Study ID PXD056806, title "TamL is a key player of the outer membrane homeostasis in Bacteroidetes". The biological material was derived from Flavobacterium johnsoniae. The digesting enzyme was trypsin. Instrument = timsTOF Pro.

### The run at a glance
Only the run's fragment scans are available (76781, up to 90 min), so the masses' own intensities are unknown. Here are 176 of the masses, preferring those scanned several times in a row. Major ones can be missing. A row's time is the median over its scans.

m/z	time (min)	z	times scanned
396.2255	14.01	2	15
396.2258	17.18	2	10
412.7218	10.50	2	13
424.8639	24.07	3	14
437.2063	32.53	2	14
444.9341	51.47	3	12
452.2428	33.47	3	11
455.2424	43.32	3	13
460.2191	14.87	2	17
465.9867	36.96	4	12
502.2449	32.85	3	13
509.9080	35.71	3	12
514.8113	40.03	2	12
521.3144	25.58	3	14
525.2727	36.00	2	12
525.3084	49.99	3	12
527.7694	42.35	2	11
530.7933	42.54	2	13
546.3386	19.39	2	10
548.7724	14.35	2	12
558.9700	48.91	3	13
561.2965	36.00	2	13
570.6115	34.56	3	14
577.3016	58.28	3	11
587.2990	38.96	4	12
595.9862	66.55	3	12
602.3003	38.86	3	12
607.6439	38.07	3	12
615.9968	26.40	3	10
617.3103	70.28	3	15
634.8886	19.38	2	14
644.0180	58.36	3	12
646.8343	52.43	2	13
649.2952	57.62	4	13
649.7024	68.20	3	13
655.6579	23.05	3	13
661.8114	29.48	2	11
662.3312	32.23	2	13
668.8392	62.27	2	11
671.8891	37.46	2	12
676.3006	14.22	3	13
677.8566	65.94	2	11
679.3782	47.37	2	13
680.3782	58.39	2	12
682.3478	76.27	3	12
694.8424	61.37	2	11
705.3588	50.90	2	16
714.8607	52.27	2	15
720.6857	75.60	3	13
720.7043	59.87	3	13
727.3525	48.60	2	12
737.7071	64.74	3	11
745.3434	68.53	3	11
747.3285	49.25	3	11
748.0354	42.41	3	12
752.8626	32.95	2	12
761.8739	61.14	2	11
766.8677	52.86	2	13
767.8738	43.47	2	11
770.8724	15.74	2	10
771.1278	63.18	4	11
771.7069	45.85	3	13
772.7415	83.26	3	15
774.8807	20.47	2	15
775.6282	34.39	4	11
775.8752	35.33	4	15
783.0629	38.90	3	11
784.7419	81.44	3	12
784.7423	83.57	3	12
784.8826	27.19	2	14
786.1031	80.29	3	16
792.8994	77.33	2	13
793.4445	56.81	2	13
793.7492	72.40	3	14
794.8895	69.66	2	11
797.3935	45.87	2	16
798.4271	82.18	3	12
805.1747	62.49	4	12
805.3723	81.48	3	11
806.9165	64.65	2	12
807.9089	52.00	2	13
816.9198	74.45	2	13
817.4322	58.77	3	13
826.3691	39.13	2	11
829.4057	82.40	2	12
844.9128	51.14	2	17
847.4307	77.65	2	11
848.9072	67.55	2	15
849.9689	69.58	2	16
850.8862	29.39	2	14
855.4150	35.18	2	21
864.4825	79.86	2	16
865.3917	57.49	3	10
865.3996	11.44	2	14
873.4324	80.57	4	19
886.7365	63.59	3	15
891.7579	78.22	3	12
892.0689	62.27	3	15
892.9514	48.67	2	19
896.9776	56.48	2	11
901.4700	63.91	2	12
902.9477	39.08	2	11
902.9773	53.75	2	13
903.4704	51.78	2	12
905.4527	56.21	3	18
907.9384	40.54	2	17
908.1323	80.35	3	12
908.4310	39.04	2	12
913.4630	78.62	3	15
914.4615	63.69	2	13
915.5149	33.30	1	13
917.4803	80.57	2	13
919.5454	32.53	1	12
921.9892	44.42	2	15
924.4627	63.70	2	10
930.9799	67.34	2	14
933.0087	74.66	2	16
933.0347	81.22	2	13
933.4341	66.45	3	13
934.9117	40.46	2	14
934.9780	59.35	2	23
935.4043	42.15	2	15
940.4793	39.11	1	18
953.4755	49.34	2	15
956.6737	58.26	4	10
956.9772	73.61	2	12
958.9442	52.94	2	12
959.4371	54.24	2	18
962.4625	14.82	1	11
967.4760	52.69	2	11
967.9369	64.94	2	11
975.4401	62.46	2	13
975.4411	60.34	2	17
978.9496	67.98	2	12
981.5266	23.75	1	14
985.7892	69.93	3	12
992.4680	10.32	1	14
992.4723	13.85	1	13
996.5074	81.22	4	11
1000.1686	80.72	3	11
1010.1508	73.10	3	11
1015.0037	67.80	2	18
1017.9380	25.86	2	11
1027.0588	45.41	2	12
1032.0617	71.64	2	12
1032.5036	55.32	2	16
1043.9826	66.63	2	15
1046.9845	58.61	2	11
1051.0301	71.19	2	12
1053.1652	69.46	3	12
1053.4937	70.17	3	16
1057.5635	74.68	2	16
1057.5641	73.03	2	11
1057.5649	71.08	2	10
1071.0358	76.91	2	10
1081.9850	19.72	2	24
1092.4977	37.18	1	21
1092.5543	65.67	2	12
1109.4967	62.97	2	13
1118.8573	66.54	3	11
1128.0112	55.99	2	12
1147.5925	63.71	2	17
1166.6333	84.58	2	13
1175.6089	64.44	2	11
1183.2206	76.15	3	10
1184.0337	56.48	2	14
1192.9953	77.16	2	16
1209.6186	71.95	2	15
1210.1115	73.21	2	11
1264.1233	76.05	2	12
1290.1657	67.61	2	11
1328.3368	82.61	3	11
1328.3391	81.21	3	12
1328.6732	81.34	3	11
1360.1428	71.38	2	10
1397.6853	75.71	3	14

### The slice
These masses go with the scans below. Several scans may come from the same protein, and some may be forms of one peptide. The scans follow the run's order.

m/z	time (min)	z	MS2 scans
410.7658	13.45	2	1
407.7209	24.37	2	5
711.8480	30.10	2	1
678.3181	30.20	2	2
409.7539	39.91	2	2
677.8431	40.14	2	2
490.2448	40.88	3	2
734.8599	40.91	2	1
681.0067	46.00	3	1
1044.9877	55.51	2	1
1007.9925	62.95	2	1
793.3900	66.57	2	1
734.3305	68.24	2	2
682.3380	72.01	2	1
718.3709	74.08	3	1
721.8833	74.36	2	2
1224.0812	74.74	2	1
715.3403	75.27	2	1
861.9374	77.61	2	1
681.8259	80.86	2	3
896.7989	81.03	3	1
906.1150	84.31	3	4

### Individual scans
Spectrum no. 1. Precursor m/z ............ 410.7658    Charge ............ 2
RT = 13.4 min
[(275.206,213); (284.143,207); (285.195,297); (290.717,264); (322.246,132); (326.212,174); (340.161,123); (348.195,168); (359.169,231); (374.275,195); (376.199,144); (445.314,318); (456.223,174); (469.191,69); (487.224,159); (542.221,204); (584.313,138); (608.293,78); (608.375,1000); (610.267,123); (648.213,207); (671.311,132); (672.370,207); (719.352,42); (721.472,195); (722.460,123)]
Best hit: VLYAVKK
Conf.: 90%
From: Probable ATP-binding protein YbiT (SAMN05444388_10220, A0A1M6XU67)
Ions assigned: 275.206 y2, 374.275 y3, 445.314 y4, 608.375 y5, 721.472 y6

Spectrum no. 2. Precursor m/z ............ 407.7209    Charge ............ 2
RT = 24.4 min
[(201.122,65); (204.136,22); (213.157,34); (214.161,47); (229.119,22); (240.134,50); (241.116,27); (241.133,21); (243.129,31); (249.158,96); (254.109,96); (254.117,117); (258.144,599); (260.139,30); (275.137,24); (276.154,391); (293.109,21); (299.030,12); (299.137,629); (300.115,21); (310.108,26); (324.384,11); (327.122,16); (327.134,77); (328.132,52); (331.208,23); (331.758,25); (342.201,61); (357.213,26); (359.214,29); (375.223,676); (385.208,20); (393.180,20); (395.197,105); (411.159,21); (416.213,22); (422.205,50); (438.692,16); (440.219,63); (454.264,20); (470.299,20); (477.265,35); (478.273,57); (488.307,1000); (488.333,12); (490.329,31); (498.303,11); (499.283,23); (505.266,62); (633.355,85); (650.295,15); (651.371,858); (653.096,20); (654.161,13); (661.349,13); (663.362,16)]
Best hit: YYIAAIT
Conf.: 60%
Also possible: another sequence or form (confidence 40%)
From: Chloramphenicol-sensitive protein RarD (SAMN05444388_104190, A0A1M5MIE6), if the peptide is right
Ions assigned: 375.223 y4, 488.307 y5, 651.371 y6, 327.134 b2, 440.219 b3, 357.213 y4-H2O, 470.299 y5-H2O, 633.355 y6-H2O, 422.205 b3-H2O, 299.137 a2

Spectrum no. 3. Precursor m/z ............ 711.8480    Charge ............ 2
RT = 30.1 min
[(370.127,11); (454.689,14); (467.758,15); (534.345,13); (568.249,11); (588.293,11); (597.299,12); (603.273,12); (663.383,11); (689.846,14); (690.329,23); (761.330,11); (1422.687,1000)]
Best hit: TEEERDEVFIR
Conf.: 90%
From: Probable ATP-binding protein YbiT (SAMN05444388_10220, A0A1M6XU67)
Ions assigned: 534.345 y4, 663.383 y5, 467.758 y7++, 568.249 b9++, 588.293 y9-NH3++, 1422.687 prec

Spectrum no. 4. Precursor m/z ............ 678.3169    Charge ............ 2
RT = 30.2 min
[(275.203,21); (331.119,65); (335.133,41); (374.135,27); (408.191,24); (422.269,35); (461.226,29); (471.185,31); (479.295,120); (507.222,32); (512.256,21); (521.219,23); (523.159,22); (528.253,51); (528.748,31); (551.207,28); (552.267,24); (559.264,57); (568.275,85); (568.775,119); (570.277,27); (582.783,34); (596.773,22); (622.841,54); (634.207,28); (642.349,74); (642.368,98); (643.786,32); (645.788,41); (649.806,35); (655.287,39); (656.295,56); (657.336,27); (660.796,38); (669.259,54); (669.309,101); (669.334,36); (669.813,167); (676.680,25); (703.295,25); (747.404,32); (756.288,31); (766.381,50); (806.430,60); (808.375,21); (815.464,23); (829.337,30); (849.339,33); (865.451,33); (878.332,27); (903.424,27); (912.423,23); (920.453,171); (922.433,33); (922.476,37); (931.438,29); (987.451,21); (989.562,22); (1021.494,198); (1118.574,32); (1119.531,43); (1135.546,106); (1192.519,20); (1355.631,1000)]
Best hit: GYNTDYYGFKK
Conf.: 99%
From: Shikimate dehydrogenase (SAMN05444388_105337, A0A1M5PDT7)
Ions assigned: 275.203 y2, 422.269 y3, 479.295 y4, 642.368 y5, 920.453 y7, 1021.494 y8, 1135.546 y9, 568.275 y9++, 649.806 y10++, 335.133 b3, 551.207 b5, 903.424 y7-NH3, 559.264 y9-H2O++, 669.309 prec-H2O++, 669.813 prec-NH3++, 568.775 y9++ iso1

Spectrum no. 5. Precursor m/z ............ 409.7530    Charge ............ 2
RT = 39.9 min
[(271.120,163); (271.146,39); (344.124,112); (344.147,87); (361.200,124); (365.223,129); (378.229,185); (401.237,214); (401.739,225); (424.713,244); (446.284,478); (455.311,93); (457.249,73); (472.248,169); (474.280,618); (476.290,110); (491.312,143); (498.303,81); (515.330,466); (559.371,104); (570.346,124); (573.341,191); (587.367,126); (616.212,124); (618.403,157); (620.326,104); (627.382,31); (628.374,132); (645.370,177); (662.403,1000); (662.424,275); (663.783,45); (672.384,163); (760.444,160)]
Best hit: RFGLLGR
Conf.: 99%
From: Shikimate dehydrogenase (SAMN05444388_105337, A0A1M5PDT7)
Ions assigned: 515.330 y5, 662.403 y6, 361.200 b3, 474.280 b4, 587.367 b5, 498.303 y5-NH3, 645.370 y6-NH3, 457.249 b4-NH3, 570.346 b5-NH3, 559.371 a5, 401.237 prec-NH3++

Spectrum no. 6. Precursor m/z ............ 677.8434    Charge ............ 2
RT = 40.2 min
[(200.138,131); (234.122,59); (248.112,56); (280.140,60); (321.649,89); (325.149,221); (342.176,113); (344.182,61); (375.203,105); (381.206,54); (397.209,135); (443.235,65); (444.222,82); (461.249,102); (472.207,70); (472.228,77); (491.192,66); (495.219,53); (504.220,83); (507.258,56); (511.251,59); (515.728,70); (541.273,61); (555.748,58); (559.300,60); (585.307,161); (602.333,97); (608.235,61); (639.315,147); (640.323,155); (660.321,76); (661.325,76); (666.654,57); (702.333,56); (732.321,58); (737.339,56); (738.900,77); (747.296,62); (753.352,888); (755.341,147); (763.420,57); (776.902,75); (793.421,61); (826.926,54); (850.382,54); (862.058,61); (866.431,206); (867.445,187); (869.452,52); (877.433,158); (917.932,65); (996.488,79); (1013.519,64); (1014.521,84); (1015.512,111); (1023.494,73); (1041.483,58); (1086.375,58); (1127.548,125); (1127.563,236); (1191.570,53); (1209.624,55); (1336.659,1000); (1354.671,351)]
Best hit: QVNFINQNSYK
Conf.: 99%
From: Alpha-glycosyltransferase-like protein Glycosyltransferase family 4 (Fjoh_0338, A5FN53)
Ions assigned: 397.209 y3, 511.251 y4, 639.315 y5, 753.352 y6, 866.431 y7, 1013.519 y8, 507.258 y8++, 1127.548 y9, 342.176 b3, 602.333 b5, 996.488 y8-NH3, 325.149 b3-NH3, 472.228 b4-NH3, 585.307 b5-NH3, 200.138 a2, 1354.671 prec, 375.203 int. NFI

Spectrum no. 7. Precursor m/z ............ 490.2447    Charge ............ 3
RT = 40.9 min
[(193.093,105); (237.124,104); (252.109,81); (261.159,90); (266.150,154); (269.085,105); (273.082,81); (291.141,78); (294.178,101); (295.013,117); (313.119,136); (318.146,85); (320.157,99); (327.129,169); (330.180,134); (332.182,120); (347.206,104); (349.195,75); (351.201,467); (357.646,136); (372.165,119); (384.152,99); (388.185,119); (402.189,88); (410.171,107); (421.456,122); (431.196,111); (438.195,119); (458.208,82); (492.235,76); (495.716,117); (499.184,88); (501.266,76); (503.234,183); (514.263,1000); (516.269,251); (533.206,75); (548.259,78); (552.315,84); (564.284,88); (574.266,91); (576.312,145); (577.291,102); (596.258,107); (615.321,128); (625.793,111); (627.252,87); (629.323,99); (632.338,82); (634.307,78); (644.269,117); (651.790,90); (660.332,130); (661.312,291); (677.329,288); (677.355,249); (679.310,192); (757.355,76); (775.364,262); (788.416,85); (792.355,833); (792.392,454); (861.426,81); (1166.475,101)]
Best hit: LKGYNTDYYGFK
Conf.: 99%
From: Shikimate dehydrogenase (SAMN05444388_105337, A0A1M5PDT7)
Ions assigned: 294.178 y2, 351.201 y3, 514.263 y4, 677.329 y5, 792.355 y6, 576.312 b5, 677.355 b6, 792.392 b7, 438.195 y7-H2O++, 495.716 y8-NH3++, 660.332 b6-NH3, 330.180 b6-H2O++, 775.364 b7-NH3, 388.185 b7-NH3++, 384.152 int. YYG, 499.184 int. DYYG

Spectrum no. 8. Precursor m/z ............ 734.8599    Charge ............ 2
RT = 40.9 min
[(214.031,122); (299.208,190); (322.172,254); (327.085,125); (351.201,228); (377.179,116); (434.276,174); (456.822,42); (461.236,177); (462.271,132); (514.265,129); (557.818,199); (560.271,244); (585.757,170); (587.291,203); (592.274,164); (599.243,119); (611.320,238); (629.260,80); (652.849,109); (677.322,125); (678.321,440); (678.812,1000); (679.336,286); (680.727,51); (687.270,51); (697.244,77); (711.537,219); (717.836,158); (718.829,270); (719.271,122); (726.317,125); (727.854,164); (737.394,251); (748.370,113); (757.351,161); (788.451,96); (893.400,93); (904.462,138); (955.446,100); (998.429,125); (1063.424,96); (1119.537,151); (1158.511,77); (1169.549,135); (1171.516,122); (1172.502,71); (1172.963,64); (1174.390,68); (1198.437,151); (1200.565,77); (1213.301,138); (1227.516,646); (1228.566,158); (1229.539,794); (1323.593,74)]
The same neutral mass as scan 7, at another charge and at about the same time. The peaks in common include scan 7's y3, y4 and y5.
Best hit: LKGYNTDYYGFK
Conf.: 99%
From: Shikimate dehydrogenase (SAMN05444388_105337, A0A1M5PDT7)
Ions assigned: 351.201 y3, 514.265 y4, 677.322 y5, 893.400 y7, 585.757 y9++, 1227.516 y10, 678.321 y11++, 299.208 b3, 462.271 b4, 955.446 b8, 1158.511 b10-NH3, 434.276 a4

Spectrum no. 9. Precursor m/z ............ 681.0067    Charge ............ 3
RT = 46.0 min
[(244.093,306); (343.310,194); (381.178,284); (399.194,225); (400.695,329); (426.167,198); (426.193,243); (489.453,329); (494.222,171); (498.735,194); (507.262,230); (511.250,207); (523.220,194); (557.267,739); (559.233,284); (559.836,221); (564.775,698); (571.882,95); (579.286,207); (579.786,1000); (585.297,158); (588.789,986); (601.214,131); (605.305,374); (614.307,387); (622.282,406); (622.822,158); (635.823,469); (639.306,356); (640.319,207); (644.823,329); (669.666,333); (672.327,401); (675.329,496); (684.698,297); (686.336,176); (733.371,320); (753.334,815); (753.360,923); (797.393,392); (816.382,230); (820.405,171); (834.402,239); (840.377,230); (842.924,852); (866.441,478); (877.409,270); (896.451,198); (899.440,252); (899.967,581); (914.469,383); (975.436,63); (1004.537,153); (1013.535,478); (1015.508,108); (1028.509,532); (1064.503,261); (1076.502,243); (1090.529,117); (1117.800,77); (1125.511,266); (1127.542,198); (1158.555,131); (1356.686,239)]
Relative to scan 6, this peptide measures about 686.33 Da heavier. Shared peaks include scan 6's y4, y5, y6, y7, y8++ and y9. Moved by the same mass: scan 6's b3 to 1028.509 (b9 here).
Best hit: ENLSDKQVNFINQNSYK
Conf.: 99%
From: Alpha-glycosyltransferase-like protein Glycosyltransferase family 4 (Fjoh_0338, A5FN53)
Ions assigned: 511.250 y4, 639.306 y5, 753.360 y6, 866.441 y7, 507.262 y8++, 1127.542 y9, 842.924 y14++, 244.093 b2, 559.233 b5, 914.469 b8, 1028.509 b9, 644.823 b11++, 494.222 y4-NH3, 622.282 y5-NH3, 498.735 y8-NH3++, 605.305 y10-NH3++, 733.371 y12-NH3++, 834.402 y14-NH3++, 426.193 b4-H2O, 797.393 b7-H2O, 399.194 b7-H2O++, 896.451 b8-H2O, 1158.555 b10-NH3, 579.286 b10-H2O++, 579.786 b10-NH3++, 635.823 b11-H2O++, 675.329 prec-NH3+++

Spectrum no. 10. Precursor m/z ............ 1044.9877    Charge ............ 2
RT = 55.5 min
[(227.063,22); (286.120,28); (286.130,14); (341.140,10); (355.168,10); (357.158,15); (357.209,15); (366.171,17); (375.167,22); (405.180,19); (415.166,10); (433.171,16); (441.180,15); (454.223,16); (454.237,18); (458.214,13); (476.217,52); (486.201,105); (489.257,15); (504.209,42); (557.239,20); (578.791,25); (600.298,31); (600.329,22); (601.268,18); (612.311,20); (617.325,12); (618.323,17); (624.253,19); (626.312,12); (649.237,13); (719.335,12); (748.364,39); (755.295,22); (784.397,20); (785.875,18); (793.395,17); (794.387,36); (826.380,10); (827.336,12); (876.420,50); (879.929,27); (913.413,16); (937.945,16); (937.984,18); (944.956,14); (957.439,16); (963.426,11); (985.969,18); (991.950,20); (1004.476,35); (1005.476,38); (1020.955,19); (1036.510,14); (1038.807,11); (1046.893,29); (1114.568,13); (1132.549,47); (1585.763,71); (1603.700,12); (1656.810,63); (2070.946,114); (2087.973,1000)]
Best hit: MAETAPNEIQQQMQDNIK
Conf.: 90%
From: Urocanate hydratase (hutU, A5FIN3)
Ions assigned: 617.325 y5, 748.364 y6, 876.420 y7, 1004.476 y8, 1132.549 y9, 1585.763 y13, 793.395 y13++, 1656.810 y14, 433.171 b4, 504.209 b5, 601.268 b6, 957.439 b9, 357.209 y3-NH3, 600.298 y5-NH3, 415.166 b4-H2O, 486.201 b5-H2O, 827.336 b8-NH3, 405.180 a4, 476.217 a5, 1005.476 y8 iso1

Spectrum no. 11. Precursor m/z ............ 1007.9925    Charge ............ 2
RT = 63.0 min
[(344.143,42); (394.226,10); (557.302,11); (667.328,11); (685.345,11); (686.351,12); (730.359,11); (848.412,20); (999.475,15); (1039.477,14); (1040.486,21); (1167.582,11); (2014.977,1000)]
Best hit: DVEIVEYKPEYQEAFR
Conf.: 90%
From: Transcriptional regulator, MarR family with acetyltransferase activity (SAMN05444388_10775, A0A1M5QMD6)
Ions assigned: 1039.477 y8, 1167.582 y9, 730.359 y11++, 344.143 b3, 685.345 b6, 848.412 b7, 667.328 b6-H2O, 999.475 prec-NH3++, 2014.977 prec

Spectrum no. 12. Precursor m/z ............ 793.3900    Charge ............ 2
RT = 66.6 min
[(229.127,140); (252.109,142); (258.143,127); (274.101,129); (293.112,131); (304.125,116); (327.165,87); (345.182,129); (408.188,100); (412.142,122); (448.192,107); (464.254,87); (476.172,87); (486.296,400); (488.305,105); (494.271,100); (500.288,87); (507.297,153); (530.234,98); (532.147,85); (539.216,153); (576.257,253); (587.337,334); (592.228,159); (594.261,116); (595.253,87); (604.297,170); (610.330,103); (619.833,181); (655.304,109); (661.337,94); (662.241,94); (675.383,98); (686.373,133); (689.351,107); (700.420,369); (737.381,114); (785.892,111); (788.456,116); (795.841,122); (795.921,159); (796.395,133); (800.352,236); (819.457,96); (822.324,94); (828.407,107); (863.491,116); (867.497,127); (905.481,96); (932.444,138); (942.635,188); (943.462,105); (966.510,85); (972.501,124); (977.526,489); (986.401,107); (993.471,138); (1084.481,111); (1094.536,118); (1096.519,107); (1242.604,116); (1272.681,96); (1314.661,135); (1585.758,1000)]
Best hit: ATTAFYEILN(deam)GEQK
Conf.: 50%
Also possible: ATTAFYEILNGEQ(deam)K (confidence 5%); another sequence or form (confidence 45%)
These differ only in where the modification sits.
From: Probable ATP-binding protein YbiT (SAMN05444388_10220, A0A1M6XU67), if the peptide is right
Ions assigned (first sequence): 576.257 y5, 689.351 y6, 1094.536 y9, 345.182 b4, 655.304 b6, 258.143 y2-NH3, 327.165 b4-H2O

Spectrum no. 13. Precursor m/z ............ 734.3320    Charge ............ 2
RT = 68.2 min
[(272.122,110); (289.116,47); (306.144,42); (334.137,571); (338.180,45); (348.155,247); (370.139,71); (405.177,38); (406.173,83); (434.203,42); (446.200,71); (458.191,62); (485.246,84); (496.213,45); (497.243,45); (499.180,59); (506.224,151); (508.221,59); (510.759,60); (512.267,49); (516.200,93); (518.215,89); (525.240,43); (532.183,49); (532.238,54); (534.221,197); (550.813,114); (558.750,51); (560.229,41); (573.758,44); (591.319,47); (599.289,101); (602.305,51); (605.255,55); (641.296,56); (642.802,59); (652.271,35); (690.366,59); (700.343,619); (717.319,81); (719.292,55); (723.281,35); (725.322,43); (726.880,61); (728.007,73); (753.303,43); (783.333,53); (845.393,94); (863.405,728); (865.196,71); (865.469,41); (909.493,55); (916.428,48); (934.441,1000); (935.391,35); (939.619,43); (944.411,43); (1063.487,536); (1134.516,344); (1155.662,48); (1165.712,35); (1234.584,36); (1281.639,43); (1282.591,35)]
Best hit: DAFAEAYTNFYR
Conf.: 99%
From: starch synthase (SAMN05444388_10816, A0A1M5R6K8)
Ions assigned: 338.180 y2, 485.246 y3, 599.289 y4, 700.343 y5, 863.405 y6, 934.441 y7, 1063.487 y8, 532.238 y8++, 1134.516 y9, 641.296 y10++, 334.137 b3, 405.177 b4, 534.221 b5, 605.255 b6, 845.393 y6-H2O, 916.428 y7-H2O, 558.750 y9-H2O++, 516.200 b5-H2O, 306.144 a3, 506.224 a5, 725.322 prec-H2O++, 272.122 int. AEA, 348.155 int. FAE

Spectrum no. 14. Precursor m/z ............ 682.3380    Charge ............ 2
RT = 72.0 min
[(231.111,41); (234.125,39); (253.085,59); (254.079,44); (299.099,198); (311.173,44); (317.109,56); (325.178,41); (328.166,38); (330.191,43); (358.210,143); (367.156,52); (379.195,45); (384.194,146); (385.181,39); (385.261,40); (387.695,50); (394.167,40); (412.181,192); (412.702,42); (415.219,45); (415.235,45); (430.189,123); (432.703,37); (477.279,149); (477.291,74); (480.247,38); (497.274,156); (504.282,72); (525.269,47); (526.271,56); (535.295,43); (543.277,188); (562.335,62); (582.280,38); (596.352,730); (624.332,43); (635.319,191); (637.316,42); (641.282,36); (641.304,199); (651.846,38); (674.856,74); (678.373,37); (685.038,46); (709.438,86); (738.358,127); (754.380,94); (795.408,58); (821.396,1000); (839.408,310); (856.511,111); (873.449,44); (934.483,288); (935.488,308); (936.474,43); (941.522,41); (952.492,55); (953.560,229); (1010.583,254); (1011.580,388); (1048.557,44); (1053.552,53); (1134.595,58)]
Best hit: DGGSIIWMETVR
Conf.: 99%
From: Lipoyl synthase (lipA, A5FNF9)
Ions assigned: 504.282 y4, 635.319 y5, 821.396 y6, 934.483 y7, 1134.595 y9, 317.109 b4, 430.189 b5, 543.277 b6, 358.210 y3-NH3, 299.099 b4-H2O, 412.181 b5-H2O, 525.269 b6-H2O, 935.488 y7 iso1

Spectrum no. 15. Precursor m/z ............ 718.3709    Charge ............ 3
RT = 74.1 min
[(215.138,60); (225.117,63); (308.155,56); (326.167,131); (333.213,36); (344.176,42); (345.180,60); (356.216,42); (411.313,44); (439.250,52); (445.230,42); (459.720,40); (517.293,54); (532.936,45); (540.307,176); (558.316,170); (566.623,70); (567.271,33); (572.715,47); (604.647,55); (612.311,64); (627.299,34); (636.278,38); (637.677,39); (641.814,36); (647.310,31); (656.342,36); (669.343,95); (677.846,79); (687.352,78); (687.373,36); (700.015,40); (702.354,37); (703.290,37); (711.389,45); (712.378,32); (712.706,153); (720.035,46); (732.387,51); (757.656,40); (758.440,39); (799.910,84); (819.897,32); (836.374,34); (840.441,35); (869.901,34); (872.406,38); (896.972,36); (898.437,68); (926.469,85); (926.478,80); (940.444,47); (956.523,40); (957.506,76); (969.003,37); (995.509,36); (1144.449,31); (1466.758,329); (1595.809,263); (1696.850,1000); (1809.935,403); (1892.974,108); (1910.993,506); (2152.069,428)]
Best hit: ELTITEIANEIGHSQPSVSK
Conf.: 99%
From: Transcriptional regulator, MarR family with acetyltransferase activity (SAMN05444388_10775, A0A1M5QMD6)
Ions assigned: 333.213 y3, 517.293 y5, 732.387 y7, 926.469 y9, 641.814 y12++, 1466.758 y14, 1595.809 y15, 1696.850 y16, 1809.935 y17, 1910.993 y18, 344.176 b3, 558.316 b5, 687.352 b6, 896.972 y17-NH3++, 1892.974 y18-H2O, 326.167 b3-H2O, 439.250 b4-H2O, 540.307 b5-H2O, 669.343 b6-H2O, 702.354 b13-H2O++, 995.509 b19-NH3++, 215.138 a2, 712.378 prec-H2O+++, 712.706 prec-NH3+++, 445.230 int. TITE

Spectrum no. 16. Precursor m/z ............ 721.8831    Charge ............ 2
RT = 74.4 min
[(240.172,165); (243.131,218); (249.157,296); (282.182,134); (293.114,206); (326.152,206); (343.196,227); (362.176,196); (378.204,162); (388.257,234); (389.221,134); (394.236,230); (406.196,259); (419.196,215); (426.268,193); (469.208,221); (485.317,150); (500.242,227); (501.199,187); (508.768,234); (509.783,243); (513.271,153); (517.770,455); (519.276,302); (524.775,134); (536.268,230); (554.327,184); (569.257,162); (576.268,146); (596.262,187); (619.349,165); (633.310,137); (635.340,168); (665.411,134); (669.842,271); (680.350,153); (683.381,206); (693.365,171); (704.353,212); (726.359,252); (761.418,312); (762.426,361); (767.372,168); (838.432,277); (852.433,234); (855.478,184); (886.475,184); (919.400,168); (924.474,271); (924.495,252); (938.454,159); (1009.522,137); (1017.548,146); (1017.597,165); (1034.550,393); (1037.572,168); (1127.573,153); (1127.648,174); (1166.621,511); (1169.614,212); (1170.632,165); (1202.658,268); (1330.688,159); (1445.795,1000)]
Best hit: IYELYGVDFVPK
Conf.: 90%
From: Transcriptional regulator, MarR family with acetyltransferase activity (SAMN05444388_10775, A0A1M5QMD6)
Ions assigned: 761.418 y7, 924.474 y8, 1037.572 y9, 1166.621 y10, 406.196 b3, 519.276 b4, 838.432 b7, 249.157 a2, 378.204 a3

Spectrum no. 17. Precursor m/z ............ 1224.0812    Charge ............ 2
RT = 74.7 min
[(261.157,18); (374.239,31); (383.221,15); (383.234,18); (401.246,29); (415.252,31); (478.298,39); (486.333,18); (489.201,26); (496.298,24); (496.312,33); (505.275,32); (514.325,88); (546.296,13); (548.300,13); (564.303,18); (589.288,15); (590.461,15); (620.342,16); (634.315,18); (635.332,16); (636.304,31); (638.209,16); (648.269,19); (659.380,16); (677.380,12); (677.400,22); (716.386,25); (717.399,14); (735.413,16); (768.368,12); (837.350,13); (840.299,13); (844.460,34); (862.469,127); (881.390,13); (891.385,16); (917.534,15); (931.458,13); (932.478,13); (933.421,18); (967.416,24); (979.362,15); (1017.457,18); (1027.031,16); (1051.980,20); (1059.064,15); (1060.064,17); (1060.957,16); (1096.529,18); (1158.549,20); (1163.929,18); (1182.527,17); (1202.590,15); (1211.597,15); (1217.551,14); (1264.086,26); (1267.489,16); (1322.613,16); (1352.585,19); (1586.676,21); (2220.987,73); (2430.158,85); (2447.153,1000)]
Best hit: IITSVYGQSFDENLDMEMINK
Conf.: 99%
From: starch synthase (SAMN05444388_10816, A0A1M5R6K8)
Ions assigned: 261.157 y2, 374.239 y3, 505.275 y4, 634.315 y5, 967.416 y16++, 2220.987 y19, 415.252 b4, 514.325 b5, 677.380 b6, 862.469 b8, 1211.597 b11, 1158.549 y20-H2O++, 496.312 b5-H2O, 659.380 b6-H2O, 716.386 b7-H2O, 844.460 b8-H2O, 932.478 b9-NH3, 1322.613 b12-H2O, 2447.153 prec, 489.201 int. LDME

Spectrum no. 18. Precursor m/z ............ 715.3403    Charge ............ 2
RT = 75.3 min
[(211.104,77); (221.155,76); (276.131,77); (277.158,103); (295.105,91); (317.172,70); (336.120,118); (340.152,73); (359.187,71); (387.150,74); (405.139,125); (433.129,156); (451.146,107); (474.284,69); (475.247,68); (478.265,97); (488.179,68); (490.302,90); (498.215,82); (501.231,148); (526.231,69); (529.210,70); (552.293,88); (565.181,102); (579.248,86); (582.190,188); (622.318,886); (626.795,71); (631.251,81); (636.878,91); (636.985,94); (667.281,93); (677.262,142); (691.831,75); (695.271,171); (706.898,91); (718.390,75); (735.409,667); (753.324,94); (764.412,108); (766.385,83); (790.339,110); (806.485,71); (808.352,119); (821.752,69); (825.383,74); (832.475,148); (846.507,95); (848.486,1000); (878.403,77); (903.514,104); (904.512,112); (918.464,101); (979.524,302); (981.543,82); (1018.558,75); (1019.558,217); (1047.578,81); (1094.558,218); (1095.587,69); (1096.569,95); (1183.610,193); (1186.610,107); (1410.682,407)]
Best hit: N(deam)GYDMLIFQAEK
Conf.: 99%
From: Shikimate dehydrogenase (SAMN05444388_105337, A0A1M5PDT7)
Ions assigned: 475.247 y4, 622.318 y5, 735.409 y6, 848.486 y7, 979.524 y8, 1094.558 y9, 336.120 b3, 451.146 b4, 582.190 b5, 695.271 b6, 808.352 b7, 433.129 b4-H2O, 677.262 b6-H2O, 790.339 b7-H2O, 667.281 a6

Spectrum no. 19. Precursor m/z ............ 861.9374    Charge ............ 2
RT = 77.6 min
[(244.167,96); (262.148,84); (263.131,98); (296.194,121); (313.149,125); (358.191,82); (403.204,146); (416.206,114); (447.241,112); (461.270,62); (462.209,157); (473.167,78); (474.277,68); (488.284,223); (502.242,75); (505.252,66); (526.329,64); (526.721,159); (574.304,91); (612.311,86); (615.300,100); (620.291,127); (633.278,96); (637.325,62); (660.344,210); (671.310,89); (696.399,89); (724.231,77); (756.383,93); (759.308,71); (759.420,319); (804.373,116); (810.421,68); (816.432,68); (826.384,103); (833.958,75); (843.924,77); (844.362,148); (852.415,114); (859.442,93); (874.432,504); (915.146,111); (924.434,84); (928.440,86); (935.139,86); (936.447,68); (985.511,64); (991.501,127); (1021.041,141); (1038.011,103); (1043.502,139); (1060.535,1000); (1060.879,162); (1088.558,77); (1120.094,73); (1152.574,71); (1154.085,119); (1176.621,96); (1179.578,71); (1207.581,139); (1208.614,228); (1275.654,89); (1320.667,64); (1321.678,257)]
Best hit: LASMLFWDVNNGISR
Conf.: 99%
From: Urocanate hydratase (hutU, A5FIN3)
Ions assigned: 262.148 y2, 660.344 y6, 759.420 y7, 874.432 y8, 1060.535 y9, 1207.581 y10, 1320.667 y11, 403.204 b4, 1043.502 y9-NH3, 244.167 a3, 447.241 int. LFW

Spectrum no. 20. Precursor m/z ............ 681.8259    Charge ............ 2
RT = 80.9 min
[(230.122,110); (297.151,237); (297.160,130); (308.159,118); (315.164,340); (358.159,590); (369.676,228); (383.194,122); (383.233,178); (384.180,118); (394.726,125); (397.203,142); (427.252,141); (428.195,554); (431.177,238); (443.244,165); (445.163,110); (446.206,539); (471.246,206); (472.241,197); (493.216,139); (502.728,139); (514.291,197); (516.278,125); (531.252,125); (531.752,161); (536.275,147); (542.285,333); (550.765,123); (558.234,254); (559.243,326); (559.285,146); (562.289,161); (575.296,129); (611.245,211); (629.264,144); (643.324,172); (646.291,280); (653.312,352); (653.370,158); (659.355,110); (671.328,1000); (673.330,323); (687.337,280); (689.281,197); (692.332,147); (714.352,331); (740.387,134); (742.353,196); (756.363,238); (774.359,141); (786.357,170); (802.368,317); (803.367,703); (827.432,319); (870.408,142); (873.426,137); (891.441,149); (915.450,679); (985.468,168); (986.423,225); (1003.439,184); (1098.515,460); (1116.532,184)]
Best hit: unknown

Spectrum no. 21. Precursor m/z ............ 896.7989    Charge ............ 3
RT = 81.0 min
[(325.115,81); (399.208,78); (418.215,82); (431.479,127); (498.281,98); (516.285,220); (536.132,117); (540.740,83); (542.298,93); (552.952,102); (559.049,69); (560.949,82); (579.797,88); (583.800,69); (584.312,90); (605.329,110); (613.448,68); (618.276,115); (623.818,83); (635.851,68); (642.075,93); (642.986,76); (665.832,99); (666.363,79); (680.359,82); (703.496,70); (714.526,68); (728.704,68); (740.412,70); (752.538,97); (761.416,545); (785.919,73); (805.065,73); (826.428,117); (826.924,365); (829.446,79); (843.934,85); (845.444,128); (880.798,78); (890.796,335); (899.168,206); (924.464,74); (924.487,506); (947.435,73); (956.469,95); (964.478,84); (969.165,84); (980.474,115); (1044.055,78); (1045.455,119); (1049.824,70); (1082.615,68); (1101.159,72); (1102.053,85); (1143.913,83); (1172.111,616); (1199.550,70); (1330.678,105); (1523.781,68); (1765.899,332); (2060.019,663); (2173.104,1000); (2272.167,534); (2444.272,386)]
Best hit: LMTAVITDDASKIYELYGVDFVPK
Conf.: 99%
From: Transcriptional regulator, MarR family with acetyltransferase activity (SAMN05444388_10775, A0A1M5QMD6)
Ions assigned: 605.329 y5, 761.416 y7, 924.487 y8, 583.800 y10++, 785.919 y13++, 829.446 y14++, 2060.019 y18, 2173.104 y19, 2272.167 y20, 1172.111 y21++, 2444.272 y22, 516.285 b5, 845.444 b8, 623.818 b12++, 680.359 b13++, 826.428 b15++, 964.478 b17++, 399.208 b4-H2O, 498.281 b5-H2O, 890.796 prec-H2O+++

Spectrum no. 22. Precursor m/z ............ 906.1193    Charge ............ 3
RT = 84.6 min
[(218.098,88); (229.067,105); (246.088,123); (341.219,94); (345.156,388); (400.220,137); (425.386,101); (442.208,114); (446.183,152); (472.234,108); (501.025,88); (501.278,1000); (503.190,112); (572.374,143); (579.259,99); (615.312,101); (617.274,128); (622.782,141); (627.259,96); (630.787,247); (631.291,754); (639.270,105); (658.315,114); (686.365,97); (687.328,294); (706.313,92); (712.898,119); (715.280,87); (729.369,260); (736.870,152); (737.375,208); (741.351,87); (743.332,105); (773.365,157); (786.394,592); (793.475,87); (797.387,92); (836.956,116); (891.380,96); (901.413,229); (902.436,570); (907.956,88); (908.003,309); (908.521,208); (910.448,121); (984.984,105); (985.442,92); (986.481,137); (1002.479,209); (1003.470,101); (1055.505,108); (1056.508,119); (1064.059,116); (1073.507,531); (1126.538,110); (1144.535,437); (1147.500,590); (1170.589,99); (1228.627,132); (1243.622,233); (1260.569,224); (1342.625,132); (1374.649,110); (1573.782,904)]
Best hit: none found
Part of the spectrum fits: NMVTGAAQMDGAILVVAATDGPMPQTR, charge 3, m/z 905.78; its peaks: 501.278 y4, 729.369 y6, 773.365 b8, 786.394 y7, 901.413 y8, 1073.507 y10, 1144.535 y11, 1260.569 b13

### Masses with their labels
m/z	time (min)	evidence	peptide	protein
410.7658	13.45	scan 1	VLYAVKK	Probable ATP-binding protein YbiT (A0A1M6XU67)
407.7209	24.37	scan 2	YYIAAIT (uncertain)	Chloramphenicol-sensitive protein RarD (A0A1M5MIE6), if the peptide is right
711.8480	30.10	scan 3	TEEERDEVFIR	Probable ATP-binding protein YbiT (A0A1M6XU67)
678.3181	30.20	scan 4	GYNTDYYGFKK	Shikimate dehydrogenase (A0A1M5PDT7)
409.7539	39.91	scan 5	RFGLLGR	Shikimate dehydrogenase (A0A1M5PDT7)
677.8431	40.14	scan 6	QVNFINQNSYK	Alpha-glycosyltransferase-like protein Glycosyltransferase family 4 (A5FN53)
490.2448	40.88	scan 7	LKGYNTDYYGFK	Shikimate dehydrogenase (A0A1M5PDT7)
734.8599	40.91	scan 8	LKGYNTDYYGFK	Shikimate dehydrogenase (A0A1M5PDT7)
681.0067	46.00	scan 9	ENLSDKQVNFINQNSYK	Alpha-glycosyltransferase-like protein Glycosyltransferase family 4 (A5FN53)
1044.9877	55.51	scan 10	MAETAPNEIQQQMQDNIK	hutU
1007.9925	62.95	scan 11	DVEIVEYKPEYQEAFR	Transcriptional regulator, MarR family with acetyltransferase activity (A0A1M5QMD6)
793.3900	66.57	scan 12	ATTAFYEILN(deam)GEQK (uncertain)	Probable ATP-binding protein YbiT (A0A1M6XU67), if the peptide is right
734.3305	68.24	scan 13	DAFAEAYTNFYR	starch synthase (A0A1M5R6K8)
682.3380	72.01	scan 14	DGGSIIWMETVR	lipA
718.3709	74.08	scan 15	ELTITEIANEIGHSQPSVSK	Transcriptional regulator, MarR family with acetyltransferase activity (A0A1M5QMD6)
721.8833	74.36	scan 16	IYELYGVDFVPK	Transcriptional regulator, MarR family with acetyltransferase activity (A0A1M5QMD6)
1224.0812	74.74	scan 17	IITSVYGQSFDENLDMEMINK	starch synthase (A0A1M5R6K8)
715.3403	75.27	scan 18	N(deam)GYDMLIFQAEK	Shikimate dehydrogenase (A0A1M5PDT7)
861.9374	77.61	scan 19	LASMLFWDVNNGISR	hutU
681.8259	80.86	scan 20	unknown	-
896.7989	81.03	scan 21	LMTAVITDDASKIYELYGVDFVPK	Transcriptional regulator, MarR family with acetyltransferase activity (A0A1M5QMD6)
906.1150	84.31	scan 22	unknown	-

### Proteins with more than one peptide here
- Scans 1 and 3: 2 peptides of Probable ATP-binding protein YbiT (SAMN05444388_10220, A0A1M6XU67). These scans cover residues 91-97 and 409-419 of its 539 residues. Scan 12 may belong here too.
- Scans 4, 5, 7, 8 and 18: 4 peptides of Shikimate dehydrogenase (SAMN05444388_105337, A0A1M5PDT7). These scans cover residues 8-14, 101-113 and 231-242 of its 249 residues.
- Scans 6 and 9: 2 peptides of Alpha-glycosyltransferase-like protein Glycosyltransferase family 4 (Fjoh_0338, A5FN53). These scans cover residues 45-61 of its 392 residues.
- Scans 10 and 19: 2 peptides of Urocanate hydratase (hutU, A5FIN3). These scans cover residues 466-483 and 608-622 of its 658 residues.
- Scans 11, 15, 16 and 21: 4 peptides of Transcriptional regulator, MarR family with acetyltransferase activity (SAMN05444388_10775, A0A1M5QMD6). These scans cover residues 18-41, 54-73 and 163-178 of its 294 residues.
- Scans 13 and 17: 2 peptides of starch synthase (SAMN05444388_10816, A0A1M5R6K8). These scans cover residues 171-191 and 253-264 of its 268 residues.